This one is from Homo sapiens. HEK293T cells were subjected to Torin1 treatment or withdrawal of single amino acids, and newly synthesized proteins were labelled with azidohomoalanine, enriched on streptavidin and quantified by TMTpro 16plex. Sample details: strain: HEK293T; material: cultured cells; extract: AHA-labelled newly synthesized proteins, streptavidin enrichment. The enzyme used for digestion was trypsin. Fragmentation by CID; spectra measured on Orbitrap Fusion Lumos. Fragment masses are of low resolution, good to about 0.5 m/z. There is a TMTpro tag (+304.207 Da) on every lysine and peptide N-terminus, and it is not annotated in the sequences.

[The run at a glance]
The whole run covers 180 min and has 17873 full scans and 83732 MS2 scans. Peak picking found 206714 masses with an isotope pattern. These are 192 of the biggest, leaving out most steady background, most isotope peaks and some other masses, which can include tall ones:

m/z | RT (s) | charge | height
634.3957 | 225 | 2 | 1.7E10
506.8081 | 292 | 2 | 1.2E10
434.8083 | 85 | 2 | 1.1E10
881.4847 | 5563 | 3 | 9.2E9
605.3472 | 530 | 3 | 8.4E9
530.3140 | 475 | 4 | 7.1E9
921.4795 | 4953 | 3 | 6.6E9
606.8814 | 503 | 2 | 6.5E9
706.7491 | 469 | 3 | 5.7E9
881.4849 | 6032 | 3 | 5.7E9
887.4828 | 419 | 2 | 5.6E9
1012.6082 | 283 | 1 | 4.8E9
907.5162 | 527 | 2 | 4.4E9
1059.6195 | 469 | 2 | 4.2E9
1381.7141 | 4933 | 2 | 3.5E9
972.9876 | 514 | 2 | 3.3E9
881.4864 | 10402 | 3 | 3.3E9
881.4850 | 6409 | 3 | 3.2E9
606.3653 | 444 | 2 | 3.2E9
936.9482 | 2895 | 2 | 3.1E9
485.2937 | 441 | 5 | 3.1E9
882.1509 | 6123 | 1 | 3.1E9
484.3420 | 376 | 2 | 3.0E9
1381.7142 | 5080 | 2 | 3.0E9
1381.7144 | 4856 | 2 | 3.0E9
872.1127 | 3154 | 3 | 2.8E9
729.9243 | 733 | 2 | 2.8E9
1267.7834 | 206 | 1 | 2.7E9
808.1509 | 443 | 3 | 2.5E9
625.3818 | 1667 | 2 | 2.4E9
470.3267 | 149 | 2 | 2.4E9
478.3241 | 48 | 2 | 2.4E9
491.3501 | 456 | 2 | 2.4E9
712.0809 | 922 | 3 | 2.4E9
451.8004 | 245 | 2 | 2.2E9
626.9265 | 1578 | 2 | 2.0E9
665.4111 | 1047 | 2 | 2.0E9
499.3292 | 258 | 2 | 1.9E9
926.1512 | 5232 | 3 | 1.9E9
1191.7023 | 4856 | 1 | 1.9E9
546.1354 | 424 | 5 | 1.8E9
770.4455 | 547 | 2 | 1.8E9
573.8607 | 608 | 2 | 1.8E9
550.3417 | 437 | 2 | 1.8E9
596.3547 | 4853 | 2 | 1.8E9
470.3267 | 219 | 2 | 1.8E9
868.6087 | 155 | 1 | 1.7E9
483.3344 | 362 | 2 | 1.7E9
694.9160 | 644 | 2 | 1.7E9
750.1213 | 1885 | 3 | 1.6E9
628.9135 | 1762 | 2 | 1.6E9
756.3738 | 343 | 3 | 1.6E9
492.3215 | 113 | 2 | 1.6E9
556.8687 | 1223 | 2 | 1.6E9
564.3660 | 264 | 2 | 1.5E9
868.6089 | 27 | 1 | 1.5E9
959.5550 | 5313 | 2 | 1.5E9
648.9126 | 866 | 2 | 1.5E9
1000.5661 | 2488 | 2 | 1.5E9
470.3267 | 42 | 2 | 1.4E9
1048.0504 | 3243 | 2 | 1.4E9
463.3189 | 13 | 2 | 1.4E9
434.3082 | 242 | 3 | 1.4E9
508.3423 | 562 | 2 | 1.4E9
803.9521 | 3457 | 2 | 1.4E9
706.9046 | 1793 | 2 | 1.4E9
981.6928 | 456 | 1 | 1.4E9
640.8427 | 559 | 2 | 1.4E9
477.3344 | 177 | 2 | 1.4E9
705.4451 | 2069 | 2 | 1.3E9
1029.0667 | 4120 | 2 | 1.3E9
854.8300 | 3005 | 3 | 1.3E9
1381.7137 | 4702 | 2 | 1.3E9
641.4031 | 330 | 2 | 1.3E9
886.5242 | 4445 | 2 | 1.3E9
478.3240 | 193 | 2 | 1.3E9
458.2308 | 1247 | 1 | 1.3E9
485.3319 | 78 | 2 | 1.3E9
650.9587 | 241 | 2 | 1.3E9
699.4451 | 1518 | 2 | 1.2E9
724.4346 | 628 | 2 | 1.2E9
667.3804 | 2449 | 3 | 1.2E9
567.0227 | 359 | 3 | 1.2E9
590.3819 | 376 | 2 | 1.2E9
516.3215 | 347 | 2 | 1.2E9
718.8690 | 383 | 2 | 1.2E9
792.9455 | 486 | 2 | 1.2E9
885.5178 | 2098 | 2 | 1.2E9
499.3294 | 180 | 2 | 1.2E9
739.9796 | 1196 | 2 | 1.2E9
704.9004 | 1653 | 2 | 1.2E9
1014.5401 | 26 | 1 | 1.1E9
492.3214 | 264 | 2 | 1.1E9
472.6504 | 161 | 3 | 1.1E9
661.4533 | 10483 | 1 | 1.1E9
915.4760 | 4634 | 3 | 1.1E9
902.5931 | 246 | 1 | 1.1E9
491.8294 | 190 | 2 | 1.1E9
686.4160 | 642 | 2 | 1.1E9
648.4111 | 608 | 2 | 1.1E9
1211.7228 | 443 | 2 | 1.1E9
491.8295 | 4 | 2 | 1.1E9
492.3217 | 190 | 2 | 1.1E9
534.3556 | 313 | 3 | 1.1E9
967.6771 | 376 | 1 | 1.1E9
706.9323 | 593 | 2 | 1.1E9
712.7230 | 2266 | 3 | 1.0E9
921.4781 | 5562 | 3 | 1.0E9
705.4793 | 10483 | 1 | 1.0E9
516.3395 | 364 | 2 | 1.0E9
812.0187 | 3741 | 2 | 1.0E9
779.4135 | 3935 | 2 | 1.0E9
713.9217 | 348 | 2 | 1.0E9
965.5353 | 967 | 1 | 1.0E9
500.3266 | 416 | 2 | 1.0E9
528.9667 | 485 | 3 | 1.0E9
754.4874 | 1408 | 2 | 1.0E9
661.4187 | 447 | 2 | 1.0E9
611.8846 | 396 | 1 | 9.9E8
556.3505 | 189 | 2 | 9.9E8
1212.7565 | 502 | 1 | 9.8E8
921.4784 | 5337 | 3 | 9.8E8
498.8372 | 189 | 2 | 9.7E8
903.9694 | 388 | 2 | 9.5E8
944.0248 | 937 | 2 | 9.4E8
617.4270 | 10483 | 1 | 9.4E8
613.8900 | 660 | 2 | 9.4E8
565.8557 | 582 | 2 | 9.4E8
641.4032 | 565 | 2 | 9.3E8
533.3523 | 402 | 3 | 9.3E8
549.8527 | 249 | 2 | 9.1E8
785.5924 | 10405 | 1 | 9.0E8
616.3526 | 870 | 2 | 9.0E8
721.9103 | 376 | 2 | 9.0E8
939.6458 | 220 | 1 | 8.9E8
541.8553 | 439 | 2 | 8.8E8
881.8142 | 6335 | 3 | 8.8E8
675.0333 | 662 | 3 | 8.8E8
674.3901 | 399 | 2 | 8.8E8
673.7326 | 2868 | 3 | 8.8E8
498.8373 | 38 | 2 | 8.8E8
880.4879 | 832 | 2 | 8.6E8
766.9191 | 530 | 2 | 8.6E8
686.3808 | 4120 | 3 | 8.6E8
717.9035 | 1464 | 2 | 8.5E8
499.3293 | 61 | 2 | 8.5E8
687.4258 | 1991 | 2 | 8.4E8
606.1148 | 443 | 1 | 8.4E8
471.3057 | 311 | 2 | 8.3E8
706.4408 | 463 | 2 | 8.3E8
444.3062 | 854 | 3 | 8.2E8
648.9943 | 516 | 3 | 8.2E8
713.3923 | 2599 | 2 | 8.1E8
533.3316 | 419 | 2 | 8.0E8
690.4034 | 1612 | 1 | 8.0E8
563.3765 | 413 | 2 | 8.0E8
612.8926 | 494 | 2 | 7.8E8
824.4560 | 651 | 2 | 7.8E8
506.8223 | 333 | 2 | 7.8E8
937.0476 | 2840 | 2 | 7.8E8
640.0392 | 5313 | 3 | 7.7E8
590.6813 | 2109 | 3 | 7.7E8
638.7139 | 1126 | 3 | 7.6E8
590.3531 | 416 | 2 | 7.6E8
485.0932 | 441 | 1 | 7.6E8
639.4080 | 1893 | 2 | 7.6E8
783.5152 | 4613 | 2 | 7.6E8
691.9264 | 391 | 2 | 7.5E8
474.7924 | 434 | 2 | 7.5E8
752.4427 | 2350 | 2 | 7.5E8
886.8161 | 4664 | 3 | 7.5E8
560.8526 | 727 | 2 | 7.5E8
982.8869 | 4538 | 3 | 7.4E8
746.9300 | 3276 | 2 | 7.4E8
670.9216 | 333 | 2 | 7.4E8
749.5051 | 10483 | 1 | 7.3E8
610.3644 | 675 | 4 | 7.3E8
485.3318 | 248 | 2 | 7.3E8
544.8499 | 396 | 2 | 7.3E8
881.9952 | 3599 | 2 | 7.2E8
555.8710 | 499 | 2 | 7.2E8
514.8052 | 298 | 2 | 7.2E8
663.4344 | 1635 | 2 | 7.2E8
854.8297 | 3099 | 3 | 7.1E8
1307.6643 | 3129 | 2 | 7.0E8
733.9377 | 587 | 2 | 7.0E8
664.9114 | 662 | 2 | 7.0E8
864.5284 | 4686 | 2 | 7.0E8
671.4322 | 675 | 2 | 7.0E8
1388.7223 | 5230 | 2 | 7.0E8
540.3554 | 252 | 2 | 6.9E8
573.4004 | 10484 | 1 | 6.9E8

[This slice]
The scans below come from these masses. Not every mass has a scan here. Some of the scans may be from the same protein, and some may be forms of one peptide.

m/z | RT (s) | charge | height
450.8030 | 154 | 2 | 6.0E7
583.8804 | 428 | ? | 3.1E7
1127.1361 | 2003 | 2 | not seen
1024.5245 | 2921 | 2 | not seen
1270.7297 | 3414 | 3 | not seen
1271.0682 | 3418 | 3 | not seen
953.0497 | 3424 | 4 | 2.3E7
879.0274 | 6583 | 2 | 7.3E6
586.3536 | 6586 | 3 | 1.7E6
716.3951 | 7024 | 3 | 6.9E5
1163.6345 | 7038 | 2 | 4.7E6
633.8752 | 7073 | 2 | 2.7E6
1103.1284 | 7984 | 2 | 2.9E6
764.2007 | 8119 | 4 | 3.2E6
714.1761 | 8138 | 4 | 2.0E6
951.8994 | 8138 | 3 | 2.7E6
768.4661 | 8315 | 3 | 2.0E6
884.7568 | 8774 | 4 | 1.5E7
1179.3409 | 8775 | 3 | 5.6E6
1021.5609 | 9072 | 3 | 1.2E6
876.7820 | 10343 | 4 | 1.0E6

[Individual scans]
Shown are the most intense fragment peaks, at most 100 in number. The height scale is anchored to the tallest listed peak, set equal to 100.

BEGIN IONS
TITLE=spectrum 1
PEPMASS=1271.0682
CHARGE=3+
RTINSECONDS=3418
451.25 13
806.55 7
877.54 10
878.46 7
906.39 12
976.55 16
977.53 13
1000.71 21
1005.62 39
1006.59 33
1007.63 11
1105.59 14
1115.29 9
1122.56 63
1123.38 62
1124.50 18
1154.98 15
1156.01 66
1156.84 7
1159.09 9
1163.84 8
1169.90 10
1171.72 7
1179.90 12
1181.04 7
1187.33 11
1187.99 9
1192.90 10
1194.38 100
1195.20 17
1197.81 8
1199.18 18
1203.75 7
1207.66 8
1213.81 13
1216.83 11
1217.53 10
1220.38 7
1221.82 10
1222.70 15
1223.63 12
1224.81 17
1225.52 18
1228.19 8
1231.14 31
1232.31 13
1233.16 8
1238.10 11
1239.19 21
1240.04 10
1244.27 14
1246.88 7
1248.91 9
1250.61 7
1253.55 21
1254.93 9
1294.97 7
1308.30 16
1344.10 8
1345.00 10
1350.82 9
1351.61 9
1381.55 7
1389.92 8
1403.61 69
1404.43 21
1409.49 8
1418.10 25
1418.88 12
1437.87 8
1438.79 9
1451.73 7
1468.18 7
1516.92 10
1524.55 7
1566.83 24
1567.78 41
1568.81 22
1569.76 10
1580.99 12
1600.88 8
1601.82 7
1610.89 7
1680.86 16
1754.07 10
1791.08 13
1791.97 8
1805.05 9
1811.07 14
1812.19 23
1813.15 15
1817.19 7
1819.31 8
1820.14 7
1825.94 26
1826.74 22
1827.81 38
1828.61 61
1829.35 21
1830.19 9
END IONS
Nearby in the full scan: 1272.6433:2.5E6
Putative IDs:
* N[Deamidated]EESLVFVQTDKPIYKPEQTVK via the M+1 peak (confidence 0.45)
* NEESLVFVQ[Deamidated]TDKPIYKPEQTVK via the M+1 peak (confidence 0.40)
Ions assigned (top candidate): y1 451.25 | b12²⁺ 1000.71 | y6 1005.62 | b14²⁺ 1105.59 | y11²⁺ 1122.56 | y12²⁺ 1179.90 | b15²⁺ 1187.33 | y15²⁺ 1344.10 | b9 1351.61 | b16²⁺ 1403.61 | y7 1437.87 | y7 iso1 1438.79 | b17²⁺ 1451.73 | y19²⁺ 1566.83 | b11 1567.78 | b11 iso1 1568.81 | y8 1600.88 | y8 iso1 1601.82 | b21²⁺ 1680.86 | y10 1811.07

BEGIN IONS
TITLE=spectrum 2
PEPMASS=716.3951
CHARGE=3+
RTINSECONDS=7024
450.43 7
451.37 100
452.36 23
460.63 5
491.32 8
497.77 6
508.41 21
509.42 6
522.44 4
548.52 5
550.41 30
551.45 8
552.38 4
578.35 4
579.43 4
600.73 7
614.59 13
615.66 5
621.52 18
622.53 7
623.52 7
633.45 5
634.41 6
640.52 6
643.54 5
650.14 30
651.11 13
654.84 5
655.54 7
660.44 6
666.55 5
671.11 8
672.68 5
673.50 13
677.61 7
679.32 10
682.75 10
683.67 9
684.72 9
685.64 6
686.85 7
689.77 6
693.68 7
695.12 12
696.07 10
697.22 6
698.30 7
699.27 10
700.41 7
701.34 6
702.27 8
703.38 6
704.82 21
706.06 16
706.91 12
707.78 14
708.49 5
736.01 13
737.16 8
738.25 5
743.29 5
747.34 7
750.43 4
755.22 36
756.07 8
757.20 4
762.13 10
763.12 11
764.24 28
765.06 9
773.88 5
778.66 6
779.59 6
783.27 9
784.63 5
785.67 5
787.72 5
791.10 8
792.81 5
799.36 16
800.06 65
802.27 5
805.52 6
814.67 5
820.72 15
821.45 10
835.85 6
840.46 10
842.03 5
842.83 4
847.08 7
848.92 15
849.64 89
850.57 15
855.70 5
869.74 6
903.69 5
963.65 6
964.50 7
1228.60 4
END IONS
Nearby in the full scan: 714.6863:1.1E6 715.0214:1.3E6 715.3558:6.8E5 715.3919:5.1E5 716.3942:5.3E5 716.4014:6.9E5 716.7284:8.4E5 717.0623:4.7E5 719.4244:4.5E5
Putative IDs:
* WMEPAIPVFSFSK (confidence 0.45)
Ions assigned: y1 451.37 | y1 iso1 452.36 | b1 491.32 | y9²⁺ 650.14 | y10²⁺ 699.27 | b12²⁺ 848.92

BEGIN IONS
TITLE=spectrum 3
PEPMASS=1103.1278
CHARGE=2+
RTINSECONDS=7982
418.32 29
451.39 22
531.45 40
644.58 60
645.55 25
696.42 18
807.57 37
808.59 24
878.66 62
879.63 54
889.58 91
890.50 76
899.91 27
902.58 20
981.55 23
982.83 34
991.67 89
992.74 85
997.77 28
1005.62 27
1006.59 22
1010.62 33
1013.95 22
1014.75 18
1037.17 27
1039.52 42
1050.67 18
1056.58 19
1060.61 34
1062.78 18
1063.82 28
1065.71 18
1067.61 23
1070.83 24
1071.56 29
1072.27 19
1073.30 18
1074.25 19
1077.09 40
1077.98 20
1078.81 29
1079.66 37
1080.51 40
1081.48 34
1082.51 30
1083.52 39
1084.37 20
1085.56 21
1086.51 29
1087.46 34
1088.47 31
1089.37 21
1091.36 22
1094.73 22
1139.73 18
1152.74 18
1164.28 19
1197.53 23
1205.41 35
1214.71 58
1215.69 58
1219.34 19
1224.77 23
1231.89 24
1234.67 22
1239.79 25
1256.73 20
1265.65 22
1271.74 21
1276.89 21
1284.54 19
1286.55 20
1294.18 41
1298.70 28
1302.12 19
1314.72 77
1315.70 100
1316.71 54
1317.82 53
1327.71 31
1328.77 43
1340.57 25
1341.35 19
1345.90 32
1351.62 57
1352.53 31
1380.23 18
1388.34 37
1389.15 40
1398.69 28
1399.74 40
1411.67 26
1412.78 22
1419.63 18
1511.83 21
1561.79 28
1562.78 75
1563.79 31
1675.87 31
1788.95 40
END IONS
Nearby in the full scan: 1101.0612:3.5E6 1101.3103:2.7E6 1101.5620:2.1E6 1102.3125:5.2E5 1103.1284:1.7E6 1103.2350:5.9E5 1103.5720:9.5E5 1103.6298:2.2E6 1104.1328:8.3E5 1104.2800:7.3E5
Putative IDs:
* LLIYAILPDGEVVGDSAR (confidence 0.90)
Ions assigned: b1 418.32 | b2 531.45 | b3 644.58 | b3 iso1 645.55 | b4 807.57 | b4 iso1 808.59 | b5 878.66 | y9 889.58 | b6 991.67 | y12 1214.71 | y13 1327.71 | y14 1398.69 | y15 1561.79

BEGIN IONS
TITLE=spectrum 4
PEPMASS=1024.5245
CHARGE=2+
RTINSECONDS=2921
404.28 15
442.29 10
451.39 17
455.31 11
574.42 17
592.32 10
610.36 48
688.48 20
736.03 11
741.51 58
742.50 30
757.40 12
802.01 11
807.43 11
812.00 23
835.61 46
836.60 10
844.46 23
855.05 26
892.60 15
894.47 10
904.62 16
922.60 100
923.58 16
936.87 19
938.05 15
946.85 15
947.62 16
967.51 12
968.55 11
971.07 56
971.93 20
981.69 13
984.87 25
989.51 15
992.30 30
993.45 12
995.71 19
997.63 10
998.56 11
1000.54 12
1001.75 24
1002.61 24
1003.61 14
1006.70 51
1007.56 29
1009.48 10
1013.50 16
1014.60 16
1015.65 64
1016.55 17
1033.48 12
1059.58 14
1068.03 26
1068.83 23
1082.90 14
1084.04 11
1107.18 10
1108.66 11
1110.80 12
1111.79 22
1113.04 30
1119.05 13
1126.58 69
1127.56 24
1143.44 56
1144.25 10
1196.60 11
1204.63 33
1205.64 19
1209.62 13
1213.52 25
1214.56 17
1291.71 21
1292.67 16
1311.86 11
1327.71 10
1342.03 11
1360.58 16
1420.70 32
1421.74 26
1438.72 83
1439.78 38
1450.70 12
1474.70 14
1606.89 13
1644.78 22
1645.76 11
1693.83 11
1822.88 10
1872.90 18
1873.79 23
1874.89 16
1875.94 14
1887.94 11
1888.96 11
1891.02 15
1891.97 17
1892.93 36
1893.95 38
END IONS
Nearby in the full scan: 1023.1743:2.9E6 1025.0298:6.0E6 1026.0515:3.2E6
Putative IDs:
* VGLNFSPGQSFPASQAH (confidence 0.99)
Ions assigned: b1 404.28 | y4 442.29 | b3 574.42 | y6-H2O 592.32 | y6 610.36 | b4 688.48 | y7 757.40 | a5 807.43 | b5 835.61 | b5 iso1 836.60 | y8 844.46 | a6 894.47 | b6-H2O 904.62 | b6 922.60 | b6 iso1 923.58 | parent-H2O²⁺ 1015.65 | b8-NH3 1059.58 | y11 1126.58 | y11 iso1 1127.56 | b9 1204.63 | b9 iso1 1205.64 | y12 1213.52 | y12 iso1 1214.56 | b10 1291.71 | b10 iso1 1292.67 | y13 1360.58 | b11-H2O 1420.70 | b11 1438.72 | b11 iso1 1439.78 | y14 1474.70 | b13 1606.89 | y16 1644.78 | y16 iso1 1645.76 | b14 1693.83 | b16 1892.93 | b16 iso1 1893.95

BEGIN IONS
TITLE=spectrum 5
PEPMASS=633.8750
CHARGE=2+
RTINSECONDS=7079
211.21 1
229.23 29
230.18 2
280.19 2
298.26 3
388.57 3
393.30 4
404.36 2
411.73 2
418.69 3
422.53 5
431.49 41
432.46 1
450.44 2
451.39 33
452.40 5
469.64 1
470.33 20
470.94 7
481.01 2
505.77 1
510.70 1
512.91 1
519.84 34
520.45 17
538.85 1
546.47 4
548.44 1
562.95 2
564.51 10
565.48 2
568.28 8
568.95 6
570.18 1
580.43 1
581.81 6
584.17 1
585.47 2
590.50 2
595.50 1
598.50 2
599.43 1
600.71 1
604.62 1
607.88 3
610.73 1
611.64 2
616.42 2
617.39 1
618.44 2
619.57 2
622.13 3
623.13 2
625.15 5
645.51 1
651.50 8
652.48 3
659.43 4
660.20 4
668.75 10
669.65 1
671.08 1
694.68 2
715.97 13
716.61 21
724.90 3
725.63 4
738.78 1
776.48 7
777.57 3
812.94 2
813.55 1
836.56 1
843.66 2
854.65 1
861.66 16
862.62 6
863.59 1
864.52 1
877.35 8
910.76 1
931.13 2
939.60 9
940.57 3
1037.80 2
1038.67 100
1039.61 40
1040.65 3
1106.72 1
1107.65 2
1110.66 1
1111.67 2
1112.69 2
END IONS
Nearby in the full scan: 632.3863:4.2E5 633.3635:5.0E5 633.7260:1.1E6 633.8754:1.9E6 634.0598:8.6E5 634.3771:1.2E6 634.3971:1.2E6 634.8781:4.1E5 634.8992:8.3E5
Putative IDs: no reliable match

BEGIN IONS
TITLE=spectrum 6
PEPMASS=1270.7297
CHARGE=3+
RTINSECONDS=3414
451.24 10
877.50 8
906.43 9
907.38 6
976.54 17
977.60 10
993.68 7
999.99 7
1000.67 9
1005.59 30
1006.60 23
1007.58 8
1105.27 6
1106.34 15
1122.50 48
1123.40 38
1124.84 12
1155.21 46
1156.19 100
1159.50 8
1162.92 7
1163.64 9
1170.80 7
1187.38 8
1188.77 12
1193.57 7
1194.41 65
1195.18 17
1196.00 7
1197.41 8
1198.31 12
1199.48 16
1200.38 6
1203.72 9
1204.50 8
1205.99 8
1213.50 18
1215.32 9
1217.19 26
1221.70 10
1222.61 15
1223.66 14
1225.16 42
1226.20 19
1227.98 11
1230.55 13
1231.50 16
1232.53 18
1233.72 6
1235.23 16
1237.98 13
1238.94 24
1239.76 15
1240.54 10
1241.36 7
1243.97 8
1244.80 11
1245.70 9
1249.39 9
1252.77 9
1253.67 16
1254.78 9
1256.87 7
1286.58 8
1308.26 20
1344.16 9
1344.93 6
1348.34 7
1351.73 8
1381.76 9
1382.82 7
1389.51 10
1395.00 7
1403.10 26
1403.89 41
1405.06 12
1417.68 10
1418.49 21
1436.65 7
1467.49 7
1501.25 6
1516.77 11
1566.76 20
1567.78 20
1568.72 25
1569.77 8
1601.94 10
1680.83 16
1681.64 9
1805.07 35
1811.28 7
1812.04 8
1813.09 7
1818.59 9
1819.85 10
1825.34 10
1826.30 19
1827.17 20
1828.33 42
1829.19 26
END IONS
Putative IDs:
* NEESLVFVQTDKPIYKPEQ[Deamidated]TVK (confidence 0.80)
* NEESLVFVQ[Deamidated]TDKPIYKPEQTVK (confidence 0.05)
Ions assigned (top candidate): y1 451.24 | b5 877.50 | b6 976.54 | b6 iso1 977.60 | b12²⁺ 999.99 | b14²⁺ 1105.27 | y11²⁺ 1122.50 | b8 1222.61 | y13²⁺ 1230.55 | y15²⁺ 1344.16 | b16²⁺ 1403.10 | y16²⁺ 1417.68 | y17²⁺ 1467.49 | b11 1566.76 | b11 iso1 1567.78 | y8 1601.94 | b21²⁺ 1680.83

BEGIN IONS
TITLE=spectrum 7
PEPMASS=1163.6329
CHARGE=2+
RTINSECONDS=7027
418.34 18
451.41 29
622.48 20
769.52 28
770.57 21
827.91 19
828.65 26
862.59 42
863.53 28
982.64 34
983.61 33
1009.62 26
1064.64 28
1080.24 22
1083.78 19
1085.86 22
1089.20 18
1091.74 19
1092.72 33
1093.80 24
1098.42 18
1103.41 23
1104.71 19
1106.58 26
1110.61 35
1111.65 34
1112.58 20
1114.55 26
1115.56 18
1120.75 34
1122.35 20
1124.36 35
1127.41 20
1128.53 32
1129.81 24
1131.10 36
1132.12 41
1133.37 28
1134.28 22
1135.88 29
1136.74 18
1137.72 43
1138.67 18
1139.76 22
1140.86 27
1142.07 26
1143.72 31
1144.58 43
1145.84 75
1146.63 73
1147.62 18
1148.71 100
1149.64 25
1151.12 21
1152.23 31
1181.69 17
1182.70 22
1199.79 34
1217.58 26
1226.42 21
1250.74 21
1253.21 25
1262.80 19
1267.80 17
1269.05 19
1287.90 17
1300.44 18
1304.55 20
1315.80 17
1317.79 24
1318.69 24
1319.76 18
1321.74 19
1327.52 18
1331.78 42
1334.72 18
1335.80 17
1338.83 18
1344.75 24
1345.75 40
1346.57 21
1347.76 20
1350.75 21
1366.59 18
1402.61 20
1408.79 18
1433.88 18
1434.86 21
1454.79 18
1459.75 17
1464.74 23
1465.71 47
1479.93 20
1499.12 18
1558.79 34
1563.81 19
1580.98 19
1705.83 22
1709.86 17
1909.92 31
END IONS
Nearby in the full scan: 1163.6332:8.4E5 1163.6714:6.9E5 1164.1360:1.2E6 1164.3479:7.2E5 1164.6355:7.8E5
Putative IDs:
* LSIEDFTAYGGVFGNK (confidence 0.90)
Ions assigned: b1 418.34 | y1 451.41 | y3 622.48 | y4 769.52 | b5 862.59 | b5 iso1 863.53 | y7 982.64 | b6 1009.62 | b7-H2O 1092.72 | b7-H2O iso1 1093.80 | b7 1110.61 | y8 1145.84 | b8 1181.69 | y10 1317.79 | y10 iso1 1318.69 | b9 1344.75 | y11 1464.74

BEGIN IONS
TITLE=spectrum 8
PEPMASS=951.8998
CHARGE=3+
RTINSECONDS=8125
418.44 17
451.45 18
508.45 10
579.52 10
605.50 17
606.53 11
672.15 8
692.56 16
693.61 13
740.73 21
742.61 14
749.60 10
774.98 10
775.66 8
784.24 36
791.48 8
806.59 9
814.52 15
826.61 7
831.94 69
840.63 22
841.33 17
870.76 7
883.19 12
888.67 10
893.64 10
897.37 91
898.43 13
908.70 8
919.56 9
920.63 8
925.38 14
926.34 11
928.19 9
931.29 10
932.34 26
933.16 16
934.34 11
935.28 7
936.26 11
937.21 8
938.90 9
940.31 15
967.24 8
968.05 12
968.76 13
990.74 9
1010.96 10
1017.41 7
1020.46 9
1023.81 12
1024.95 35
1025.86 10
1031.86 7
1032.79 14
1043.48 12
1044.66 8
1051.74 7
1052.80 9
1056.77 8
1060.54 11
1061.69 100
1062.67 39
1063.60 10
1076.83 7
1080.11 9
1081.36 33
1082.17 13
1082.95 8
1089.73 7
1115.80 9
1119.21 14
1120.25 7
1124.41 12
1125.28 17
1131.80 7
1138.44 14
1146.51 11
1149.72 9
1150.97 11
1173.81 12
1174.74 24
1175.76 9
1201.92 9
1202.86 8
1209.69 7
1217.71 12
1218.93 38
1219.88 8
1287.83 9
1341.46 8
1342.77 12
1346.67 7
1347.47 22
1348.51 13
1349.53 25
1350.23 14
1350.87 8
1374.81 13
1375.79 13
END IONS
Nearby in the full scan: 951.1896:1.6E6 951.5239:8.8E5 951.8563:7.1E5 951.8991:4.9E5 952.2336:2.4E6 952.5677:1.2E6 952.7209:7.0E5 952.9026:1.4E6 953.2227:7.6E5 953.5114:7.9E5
Putative IDs:
* IPLNPYLNLHSLLPASNLAGK (confidence 0.99)
Ions assigned: b1 418.44 | y1 451.45 | y2 508.45 | y3 579.52 | y4 692.56 | b10²⁺ 740.73 | b4 742.61 | b11²⁺ 784.24 | y5 806.59 | b12²⁺ 840.63 | y6 893.64 | b13²⁺ 897.37 | b16²⁺ 1024.95 | y17²⁺ 1056.77 | y8 1061.69 | y8 iso1 1062.67 | b17²⁺ 1081.36 | b7 1115.80 | b18²⁺ 1138.44 | b19²⁺ 1173.81 | y9 1174.74 | y9 iso1 1175.76 | y20²⁺ 1218.93 | y10 1287.83

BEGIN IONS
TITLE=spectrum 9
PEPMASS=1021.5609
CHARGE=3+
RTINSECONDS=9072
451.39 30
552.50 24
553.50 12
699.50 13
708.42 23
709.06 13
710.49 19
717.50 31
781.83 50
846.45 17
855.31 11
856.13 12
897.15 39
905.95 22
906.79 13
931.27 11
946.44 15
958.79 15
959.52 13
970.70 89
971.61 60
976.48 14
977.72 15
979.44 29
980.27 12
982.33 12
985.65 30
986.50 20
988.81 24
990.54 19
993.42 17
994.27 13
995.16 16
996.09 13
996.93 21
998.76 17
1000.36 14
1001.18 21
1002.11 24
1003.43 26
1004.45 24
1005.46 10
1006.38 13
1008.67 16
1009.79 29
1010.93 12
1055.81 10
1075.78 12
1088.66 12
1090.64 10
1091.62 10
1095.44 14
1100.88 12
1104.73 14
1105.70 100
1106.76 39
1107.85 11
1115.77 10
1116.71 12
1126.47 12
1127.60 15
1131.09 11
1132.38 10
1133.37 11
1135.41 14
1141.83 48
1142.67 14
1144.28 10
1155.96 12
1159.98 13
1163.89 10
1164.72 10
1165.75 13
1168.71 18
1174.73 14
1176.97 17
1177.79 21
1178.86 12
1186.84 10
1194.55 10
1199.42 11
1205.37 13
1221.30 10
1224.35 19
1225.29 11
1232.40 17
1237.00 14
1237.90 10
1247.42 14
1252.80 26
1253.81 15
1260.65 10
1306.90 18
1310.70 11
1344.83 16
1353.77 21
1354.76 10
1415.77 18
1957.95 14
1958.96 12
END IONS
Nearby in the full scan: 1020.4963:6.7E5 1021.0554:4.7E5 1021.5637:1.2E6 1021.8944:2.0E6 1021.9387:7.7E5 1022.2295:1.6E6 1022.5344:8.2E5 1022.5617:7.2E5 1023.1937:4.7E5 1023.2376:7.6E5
Putative IDs:
* ALDLPSSGEGLAFFTFPNIASATK (confidence 0.99)
Ions assigned: y1 451.39 | y2 552.50 | y2 iso1 553.50 | b4-H2O or b12-H2O²⁺ 699.50 | b12²⁺ 708.42 | y4 710.49 | b4 717.50 | b13²⁺ 781.83 | b15-H2O²⁺ 897.15 | b15²⁺ 905.95 | b16-H2O²⁺ or b7-H2O 970.70 | y7 1008.67 | y16²⁺ 1009.79 | y8-NH3 1088.66 | y8 1105.70 | y8 iso1 1106.76 | b19²⁺ 1141.83 | b9 1174.73 | y9 1252.80 | y9 iso1 1253.81 | b23²⁺ 1306.90 | b11 1344.83 | y10 1353.77 | y10 iso1 1354.76 | b12 1415.77

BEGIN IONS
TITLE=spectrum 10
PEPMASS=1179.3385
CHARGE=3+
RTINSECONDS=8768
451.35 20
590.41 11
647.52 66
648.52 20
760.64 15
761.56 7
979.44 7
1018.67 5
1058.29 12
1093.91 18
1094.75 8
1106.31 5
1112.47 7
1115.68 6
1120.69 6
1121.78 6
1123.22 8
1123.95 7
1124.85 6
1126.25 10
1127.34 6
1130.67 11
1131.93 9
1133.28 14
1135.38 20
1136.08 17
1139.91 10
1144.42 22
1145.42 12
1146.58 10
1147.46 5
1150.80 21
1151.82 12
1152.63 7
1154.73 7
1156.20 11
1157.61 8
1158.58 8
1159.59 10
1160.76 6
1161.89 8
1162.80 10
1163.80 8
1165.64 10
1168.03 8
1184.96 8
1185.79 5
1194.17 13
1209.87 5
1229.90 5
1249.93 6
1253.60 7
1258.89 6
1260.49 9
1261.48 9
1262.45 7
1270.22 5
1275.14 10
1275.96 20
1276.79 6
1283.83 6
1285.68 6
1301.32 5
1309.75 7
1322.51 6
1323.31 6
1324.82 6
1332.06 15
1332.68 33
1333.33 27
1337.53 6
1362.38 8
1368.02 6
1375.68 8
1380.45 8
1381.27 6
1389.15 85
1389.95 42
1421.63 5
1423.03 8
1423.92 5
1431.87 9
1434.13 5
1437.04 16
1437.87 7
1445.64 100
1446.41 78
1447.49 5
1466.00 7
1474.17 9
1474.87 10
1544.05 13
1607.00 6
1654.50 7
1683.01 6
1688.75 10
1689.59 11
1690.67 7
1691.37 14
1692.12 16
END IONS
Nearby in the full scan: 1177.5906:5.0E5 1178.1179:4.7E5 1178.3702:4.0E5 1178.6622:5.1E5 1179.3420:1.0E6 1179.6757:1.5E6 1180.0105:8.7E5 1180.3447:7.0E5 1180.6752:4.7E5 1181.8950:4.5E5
Putative IDs:
* AVDQSVLLMRPEAELSAATVYNLLPVK (confidence 0.99)
Ions assigned: y1 451.35 | b3 590.41 | y3 647.52 | y3 iso1 648.52 | y4 760.64 | y4 iso1 761.56 | b17²⁺ 1058.29 | b18²⁺ 1093.91 | b8 1130.67 | b19-H2O²⁺ 1135.38 | b19²⁺ 1144.42 | y7 1150.80 | y7 iso1 1151.82 | y8 1249.93 | y20²⁺ 1260.49 | b21²⁺ 1275.14 | b22²⁺ 1332.68 | b23²⁺ 1389.15 | b24²⁺ 1445.64 | y24²⁺ 1474.17 | y11-H2O 1474.87

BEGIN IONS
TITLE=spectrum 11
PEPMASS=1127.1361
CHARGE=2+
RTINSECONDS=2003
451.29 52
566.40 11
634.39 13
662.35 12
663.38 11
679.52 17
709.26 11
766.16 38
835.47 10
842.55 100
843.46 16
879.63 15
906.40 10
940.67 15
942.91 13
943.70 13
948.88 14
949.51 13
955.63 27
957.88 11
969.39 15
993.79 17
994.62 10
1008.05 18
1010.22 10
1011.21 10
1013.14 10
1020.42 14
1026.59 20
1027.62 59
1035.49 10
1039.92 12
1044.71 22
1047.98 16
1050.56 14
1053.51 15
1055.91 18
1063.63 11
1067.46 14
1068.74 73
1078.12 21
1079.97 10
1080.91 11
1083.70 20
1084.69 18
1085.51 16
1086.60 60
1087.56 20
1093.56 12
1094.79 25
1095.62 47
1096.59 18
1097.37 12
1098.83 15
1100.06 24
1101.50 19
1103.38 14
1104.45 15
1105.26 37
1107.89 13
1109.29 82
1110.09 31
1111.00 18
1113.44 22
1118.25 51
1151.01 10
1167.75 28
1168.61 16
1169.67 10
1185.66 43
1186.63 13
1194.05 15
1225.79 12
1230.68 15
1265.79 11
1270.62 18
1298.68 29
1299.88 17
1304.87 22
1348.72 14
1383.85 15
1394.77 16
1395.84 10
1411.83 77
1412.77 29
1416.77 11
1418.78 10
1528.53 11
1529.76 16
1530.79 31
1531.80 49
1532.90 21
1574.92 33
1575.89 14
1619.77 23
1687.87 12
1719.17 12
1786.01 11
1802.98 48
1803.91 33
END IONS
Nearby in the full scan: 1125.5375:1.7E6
Putative IDs:
* TEVSNNHVLIYLDK (confidence 0.99)
Ions assigned: y1 451.29 | y2 566.40 | b3 634.39 | y3 679.52 | b5 835.47 | y4 842.55 | y4 iso1 843.46 | b6 949.51 | y5 955.63 | y6 1068.74 | b7 1086.60 | b7 iso1 1087.56 | parent-H2O²⁺ 1118.25 | y7 1167.75 | b8 1185.66 | b8 iso1 1186.63 | b9 1298.68 | y8 1304.87 | a10 1383.85 | b10-NH3 1394.77 | b10-NH3 iso1 1395.84 | b10 1411.83 | b10 iso1 1412.77 | y9 1418.78 | y10 1532.90 | b11 1574.92 | b11 iso1 1575.89 | b13-NH3 1786.01 | b13 1802.98 | b13 iso1 1803.91

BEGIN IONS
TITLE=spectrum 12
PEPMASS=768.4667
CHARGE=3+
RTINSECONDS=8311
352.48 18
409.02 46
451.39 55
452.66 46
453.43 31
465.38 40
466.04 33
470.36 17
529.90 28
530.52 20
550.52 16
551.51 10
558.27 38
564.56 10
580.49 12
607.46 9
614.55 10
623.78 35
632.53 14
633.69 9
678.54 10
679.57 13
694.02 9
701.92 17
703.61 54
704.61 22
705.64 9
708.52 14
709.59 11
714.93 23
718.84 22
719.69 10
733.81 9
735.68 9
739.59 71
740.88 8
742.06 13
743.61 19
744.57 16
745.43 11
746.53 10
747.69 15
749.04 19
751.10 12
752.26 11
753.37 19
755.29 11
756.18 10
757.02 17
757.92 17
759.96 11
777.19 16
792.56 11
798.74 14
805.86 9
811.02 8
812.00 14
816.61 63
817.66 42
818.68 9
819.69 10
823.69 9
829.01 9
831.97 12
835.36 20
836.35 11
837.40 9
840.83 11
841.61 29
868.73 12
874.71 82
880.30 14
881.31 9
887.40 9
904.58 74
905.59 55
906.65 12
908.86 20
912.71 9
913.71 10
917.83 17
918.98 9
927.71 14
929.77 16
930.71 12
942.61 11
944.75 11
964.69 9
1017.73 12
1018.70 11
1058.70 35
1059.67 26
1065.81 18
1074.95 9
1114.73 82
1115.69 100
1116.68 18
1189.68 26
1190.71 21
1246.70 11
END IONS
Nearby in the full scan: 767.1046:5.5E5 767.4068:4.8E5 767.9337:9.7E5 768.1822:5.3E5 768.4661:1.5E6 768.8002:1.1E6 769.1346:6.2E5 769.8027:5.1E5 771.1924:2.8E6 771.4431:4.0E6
Putative IDs:
* ITIALLEMPLPVTHPVVR (confidence 0.99)
Ions assigned: b5²⁺ 409.02 | y4 470.36 | y10²⁺ or y15³⁺ 558.27 | y5 607.46 | y11²⁺ 623.78 | b3 632.53 | b4 703.61 | b4 iso1 704.61 | y6 708.52 | b11²⁺ 749.04 | b12²⁺ 798.74 | b5 816.61 | b5 iso1 817.66 | y8 904.58 | y8 iso1 905.59 | b14²⁺ 917.83 | b6 929.77 | b6 iso1 930.71 | y9 1017.73 | b7 1058.70 | b7 iso1 1059.67 | y10 1114.73 | b8 1189.68 | b8 iso1 1190.71

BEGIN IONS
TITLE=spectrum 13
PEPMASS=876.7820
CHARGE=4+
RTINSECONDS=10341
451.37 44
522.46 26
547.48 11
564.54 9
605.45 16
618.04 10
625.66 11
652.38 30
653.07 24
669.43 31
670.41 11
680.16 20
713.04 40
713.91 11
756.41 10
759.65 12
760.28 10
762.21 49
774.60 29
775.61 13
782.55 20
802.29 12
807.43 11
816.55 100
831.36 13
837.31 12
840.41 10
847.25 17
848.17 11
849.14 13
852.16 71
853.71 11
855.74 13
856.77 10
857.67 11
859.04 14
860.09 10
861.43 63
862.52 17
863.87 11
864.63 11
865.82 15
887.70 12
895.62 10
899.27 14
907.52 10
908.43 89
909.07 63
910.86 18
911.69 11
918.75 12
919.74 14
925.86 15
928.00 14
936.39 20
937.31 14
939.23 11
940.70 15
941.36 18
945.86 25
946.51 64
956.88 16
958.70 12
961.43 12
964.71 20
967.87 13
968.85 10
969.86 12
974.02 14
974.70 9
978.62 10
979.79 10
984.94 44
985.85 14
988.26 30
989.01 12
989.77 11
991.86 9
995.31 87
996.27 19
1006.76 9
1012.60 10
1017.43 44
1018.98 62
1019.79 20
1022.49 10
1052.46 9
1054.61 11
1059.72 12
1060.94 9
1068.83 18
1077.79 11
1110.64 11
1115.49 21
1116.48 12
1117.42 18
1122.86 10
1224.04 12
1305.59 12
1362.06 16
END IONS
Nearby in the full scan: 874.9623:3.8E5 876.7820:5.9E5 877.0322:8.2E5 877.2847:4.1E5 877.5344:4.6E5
Putative IDs:
* GQVLKDLKELVFYYLIM[Oxidation]AK (confidence 0.98)
Ions assigned: y1 451.37 | y2 522.46 | b6²⁺ 625.66 | y3 669.43 | y3 iso1 670.41 | b11³⁺ 713.04 | b12³⁺ 762.21 | y4 782.55 | b13³⁺ 816.55 | y11²⁺ 855.74 | y5 895.62 | b15³⁺ 908.43 | b17³⁺ 995.31 | b18³⁺ or b10²⁺ 1018.98 | b11²⁺ 1068.83 | b13²⁺ 1224.04 | b14²⁺ 1305.59 | b15²⁺ 1362.06

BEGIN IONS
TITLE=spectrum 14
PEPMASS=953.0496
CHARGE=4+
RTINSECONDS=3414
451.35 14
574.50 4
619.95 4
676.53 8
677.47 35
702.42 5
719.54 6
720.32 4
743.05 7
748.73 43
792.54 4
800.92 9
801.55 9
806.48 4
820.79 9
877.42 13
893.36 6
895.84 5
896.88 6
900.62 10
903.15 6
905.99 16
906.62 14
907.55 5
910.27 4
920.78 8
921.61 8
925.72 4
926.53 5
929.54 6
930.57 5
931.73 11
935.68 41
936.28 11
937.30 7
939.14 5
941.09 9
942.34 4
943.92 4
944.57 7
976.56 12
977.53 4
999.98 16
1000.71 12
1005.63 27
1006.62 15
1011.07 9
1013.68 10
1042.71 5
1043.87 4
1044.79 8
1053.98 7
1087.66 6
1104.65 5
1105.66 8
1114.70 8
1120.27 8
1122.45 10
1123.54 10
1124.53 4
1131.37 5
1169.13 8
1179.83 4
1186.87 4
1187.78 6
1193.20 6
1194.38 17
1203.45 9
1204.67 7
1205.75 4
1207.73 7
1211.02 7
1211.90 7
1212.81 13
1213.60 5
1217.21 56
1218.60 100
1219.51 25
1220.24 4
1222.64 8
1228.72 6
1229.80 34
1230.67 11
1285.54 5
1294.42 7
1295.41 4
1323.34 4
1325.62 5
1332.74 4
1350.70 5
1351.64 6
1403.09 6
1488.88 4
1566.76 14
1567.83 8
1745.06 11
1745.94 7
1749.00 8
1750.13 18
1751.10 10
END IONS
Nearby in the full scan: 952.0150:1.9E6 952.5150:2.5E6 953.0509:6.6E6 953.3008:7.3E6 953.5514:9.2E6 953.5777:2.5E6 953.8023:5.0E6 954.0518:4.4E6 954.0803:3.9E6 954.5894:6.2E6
Putative IDs:
* NEESLVFVQTDKPIYKPEQTVK (confidence 0.99)
Ions assigned: y1 451.35 | b3 677.47 | y11³⁺ 748.73 | y8²⁺ 800.92 | y13³⁺ 820.79 | b5 877.42 | y10²⁺ 905.99 | b16³⁺ 935.68 | b6 976.56 | b6 iso1 977.53 | b12²⁺ 999.98 | y6 1005.63 | y6 iso1 1006.62 | b18³⁺ 1011.07 | y11²⁺ 1122.45 | b7 1123.54 | b7 iso1 1124.53 | y12²⁺ 1179.83 | b15²⁺ 1186.87 | b8 1222.64 | y13²⁺ 1229.80 | y14²⁺ 1294.42 | b9-H2O 1332.74 | b9 1350.70 | b16²⁺ 1403.09 | b11 1566.76 | b11 iso1 1567.83

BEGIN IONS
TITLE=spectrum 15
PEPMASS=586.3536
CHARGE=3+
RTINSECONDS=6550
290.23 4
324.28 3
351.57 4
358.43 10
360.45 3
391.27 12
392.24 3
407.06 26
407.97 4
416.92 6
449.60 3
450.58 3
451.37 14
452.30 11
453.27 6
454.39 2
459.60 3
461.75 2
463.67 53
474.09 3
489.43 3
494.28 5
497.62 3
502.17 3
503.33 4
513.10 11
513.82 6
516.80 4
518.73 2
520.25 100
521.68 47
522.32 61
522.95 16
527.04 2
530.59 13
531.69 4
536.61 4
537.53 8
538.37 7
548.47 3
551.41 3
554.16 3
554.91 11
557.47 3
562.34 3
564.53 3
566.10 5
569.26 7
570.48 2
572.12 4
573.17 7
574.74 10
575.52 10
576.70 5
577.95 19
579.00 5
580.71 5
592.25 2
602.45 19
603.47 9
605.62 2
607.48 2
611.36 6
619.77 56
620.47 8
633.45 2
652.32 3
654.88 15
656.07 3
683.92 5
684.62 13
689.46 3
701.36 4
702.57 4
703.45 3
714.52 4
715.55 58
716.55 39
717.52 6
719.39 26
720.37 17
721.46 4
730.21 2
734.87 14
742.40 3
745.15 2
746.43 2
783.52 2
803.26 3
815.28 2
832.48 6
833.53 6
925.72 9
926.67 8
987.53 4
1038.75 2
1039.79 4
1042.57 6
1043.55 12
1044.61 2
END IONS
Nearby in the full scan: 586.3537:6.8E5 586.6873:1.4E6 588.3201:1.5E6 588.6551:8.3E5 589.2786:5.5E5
Putative IDs:
* IALLPLLQAETDR (confidence 0.99)
Ions assigned: y2 290.23 | b4²⁺ 358.43 | y3 391.27 | y3 iso1 392.24 | b6²⁺ 463.67 | b2 489.43 | y4 520.25 | y9²⁺ 521.68 | b3 602.45 | b3 iso1 603.47 | b9²⁺ 619.77 | b4 715.55 | y6 719.39 | b11²⁺ 734.87 | y7 832.48 | b6 925.72 | b7 1038.75 | y9 1042.57

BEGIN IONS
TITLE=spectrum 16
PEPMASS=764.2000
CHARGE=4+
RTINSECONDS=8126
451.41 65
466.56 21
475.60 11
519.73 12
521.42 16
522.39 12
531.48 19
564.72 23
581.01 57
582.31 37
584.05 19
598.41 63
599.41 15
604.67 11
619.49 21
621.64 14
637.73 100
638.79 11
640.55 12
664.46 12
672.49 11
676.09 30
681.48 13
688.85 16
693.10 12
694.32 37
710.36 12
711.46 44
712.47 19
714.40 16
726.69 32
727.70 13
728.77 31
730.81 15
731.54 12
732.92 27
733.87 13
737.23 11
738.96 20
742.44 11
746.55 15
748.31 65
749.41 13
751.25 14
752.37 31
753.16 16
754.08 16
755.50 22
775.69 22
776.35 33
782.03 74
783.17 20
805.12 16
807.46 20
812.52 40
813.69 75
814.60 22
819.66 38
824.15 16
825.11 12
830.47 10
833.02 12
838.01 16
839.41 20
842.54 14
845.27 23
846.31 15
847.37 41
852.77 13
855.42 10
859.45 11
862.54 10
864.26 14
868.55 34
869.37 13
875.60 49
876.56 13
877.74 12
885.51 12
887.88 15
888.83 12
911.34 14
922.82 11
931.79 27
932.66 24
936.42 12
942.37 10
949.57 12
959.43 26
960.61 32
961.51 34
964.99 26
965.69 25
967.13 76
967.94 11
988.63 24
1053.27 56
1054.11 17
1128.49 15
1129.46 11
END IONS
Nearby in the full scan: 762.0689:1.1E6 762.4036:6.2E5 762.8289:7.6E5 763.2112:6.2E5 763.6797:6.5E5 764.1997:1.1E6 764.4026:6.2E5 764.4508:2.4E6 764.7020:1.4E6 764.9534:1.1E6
Putative IDs: not identified

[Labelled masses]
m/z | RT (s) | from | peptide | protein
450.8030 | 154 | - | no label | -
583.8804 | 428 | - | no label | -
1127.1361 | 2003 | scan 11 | TEVSNNHVLIYLDK | A2M of Bos taurus, a contaminant
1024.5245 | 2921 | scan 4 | VGLNFSPGQSFPASQAH | A2M of Bos taurus, a contaminant
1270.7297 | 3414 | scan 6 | NEESLVFVQTDKPIYKPEQ[Deamidated]TVK (site uncertain) | A2M of Bos taurus, a contaminant
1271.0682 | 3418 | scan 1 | N[Deamidated]EESLVFVQTDKPIYKPEQTVK via the M+1 peak (uncertain) | A2M of Bos taurus, a contaminant
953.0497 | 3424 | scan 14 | NEESLVFVQTDKPIYKPEQTVK | A2M of Bos taurus, a contaminant
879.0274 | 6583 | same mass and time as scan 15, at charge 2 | IALLPLLQAETDR | NDUFA13
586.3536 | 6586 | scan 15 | IALLPLLQAETDR | NDUFA13
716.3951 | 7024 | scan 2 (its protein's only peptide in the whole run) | WMEPAIPVFSFSK (only a guess) | POGLUT1, if the peptide is right (rests on one peptide)
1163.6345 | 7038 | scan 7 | LSIEDFTAYGGVFGNK | ATP6AP1
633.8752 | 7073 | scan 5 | no label | -
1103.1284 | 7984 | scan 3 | LLIYAILPDGEVVGDSAR | A2M of Bos taurus, a contaminant
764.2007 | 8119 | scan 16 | no label | -
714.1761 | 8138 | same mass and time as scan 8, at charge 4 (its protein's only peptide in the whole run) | IPLNPYLNLHSLLPASNLAGK | RAVER1 (rests on one peptide)
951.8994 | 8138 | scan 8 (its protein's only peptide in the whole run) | IPLNPYLNLHSLLPASNLAGK | RAVER1 (rests on one peptide)
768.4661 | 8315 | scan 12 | ITIALLEMPLPVTHPVVR | A2M of Bos taurus, a contaminant
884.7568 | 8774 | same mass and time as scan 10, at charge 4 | AVDQSVLLMRPEAELSAATVYNLLPVK | A2M of Bos taurus, a contaminant
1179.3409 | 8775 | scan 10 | AVDQSVLLMRPEAELSAATVYNLLPVK | A2M of Bos taurus, a contaminant
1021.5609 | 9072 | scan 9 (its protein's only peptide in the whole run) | ALDLPSSGEGLAFFTFPNIASATK | HMOX1 (rests on one peptide)
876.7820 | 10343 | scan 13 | GQVLKDLKELVFYYLIM[Oxidation]AK | A2M of Bos taurus, a contaminant

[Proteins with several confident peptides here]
- Scans 1, 3, 4, 6, 10, 11, 12, 13 and 14: 7 peptides of Alpha-2-macroglobulin (A2M, Q7SIH1, Bos taurus), a common contaminant. These scans cover residues 124-145, 484-502, 540-557, 568-584, 599-625, 1142-1159 and 1444-1457 of its 1510 residues.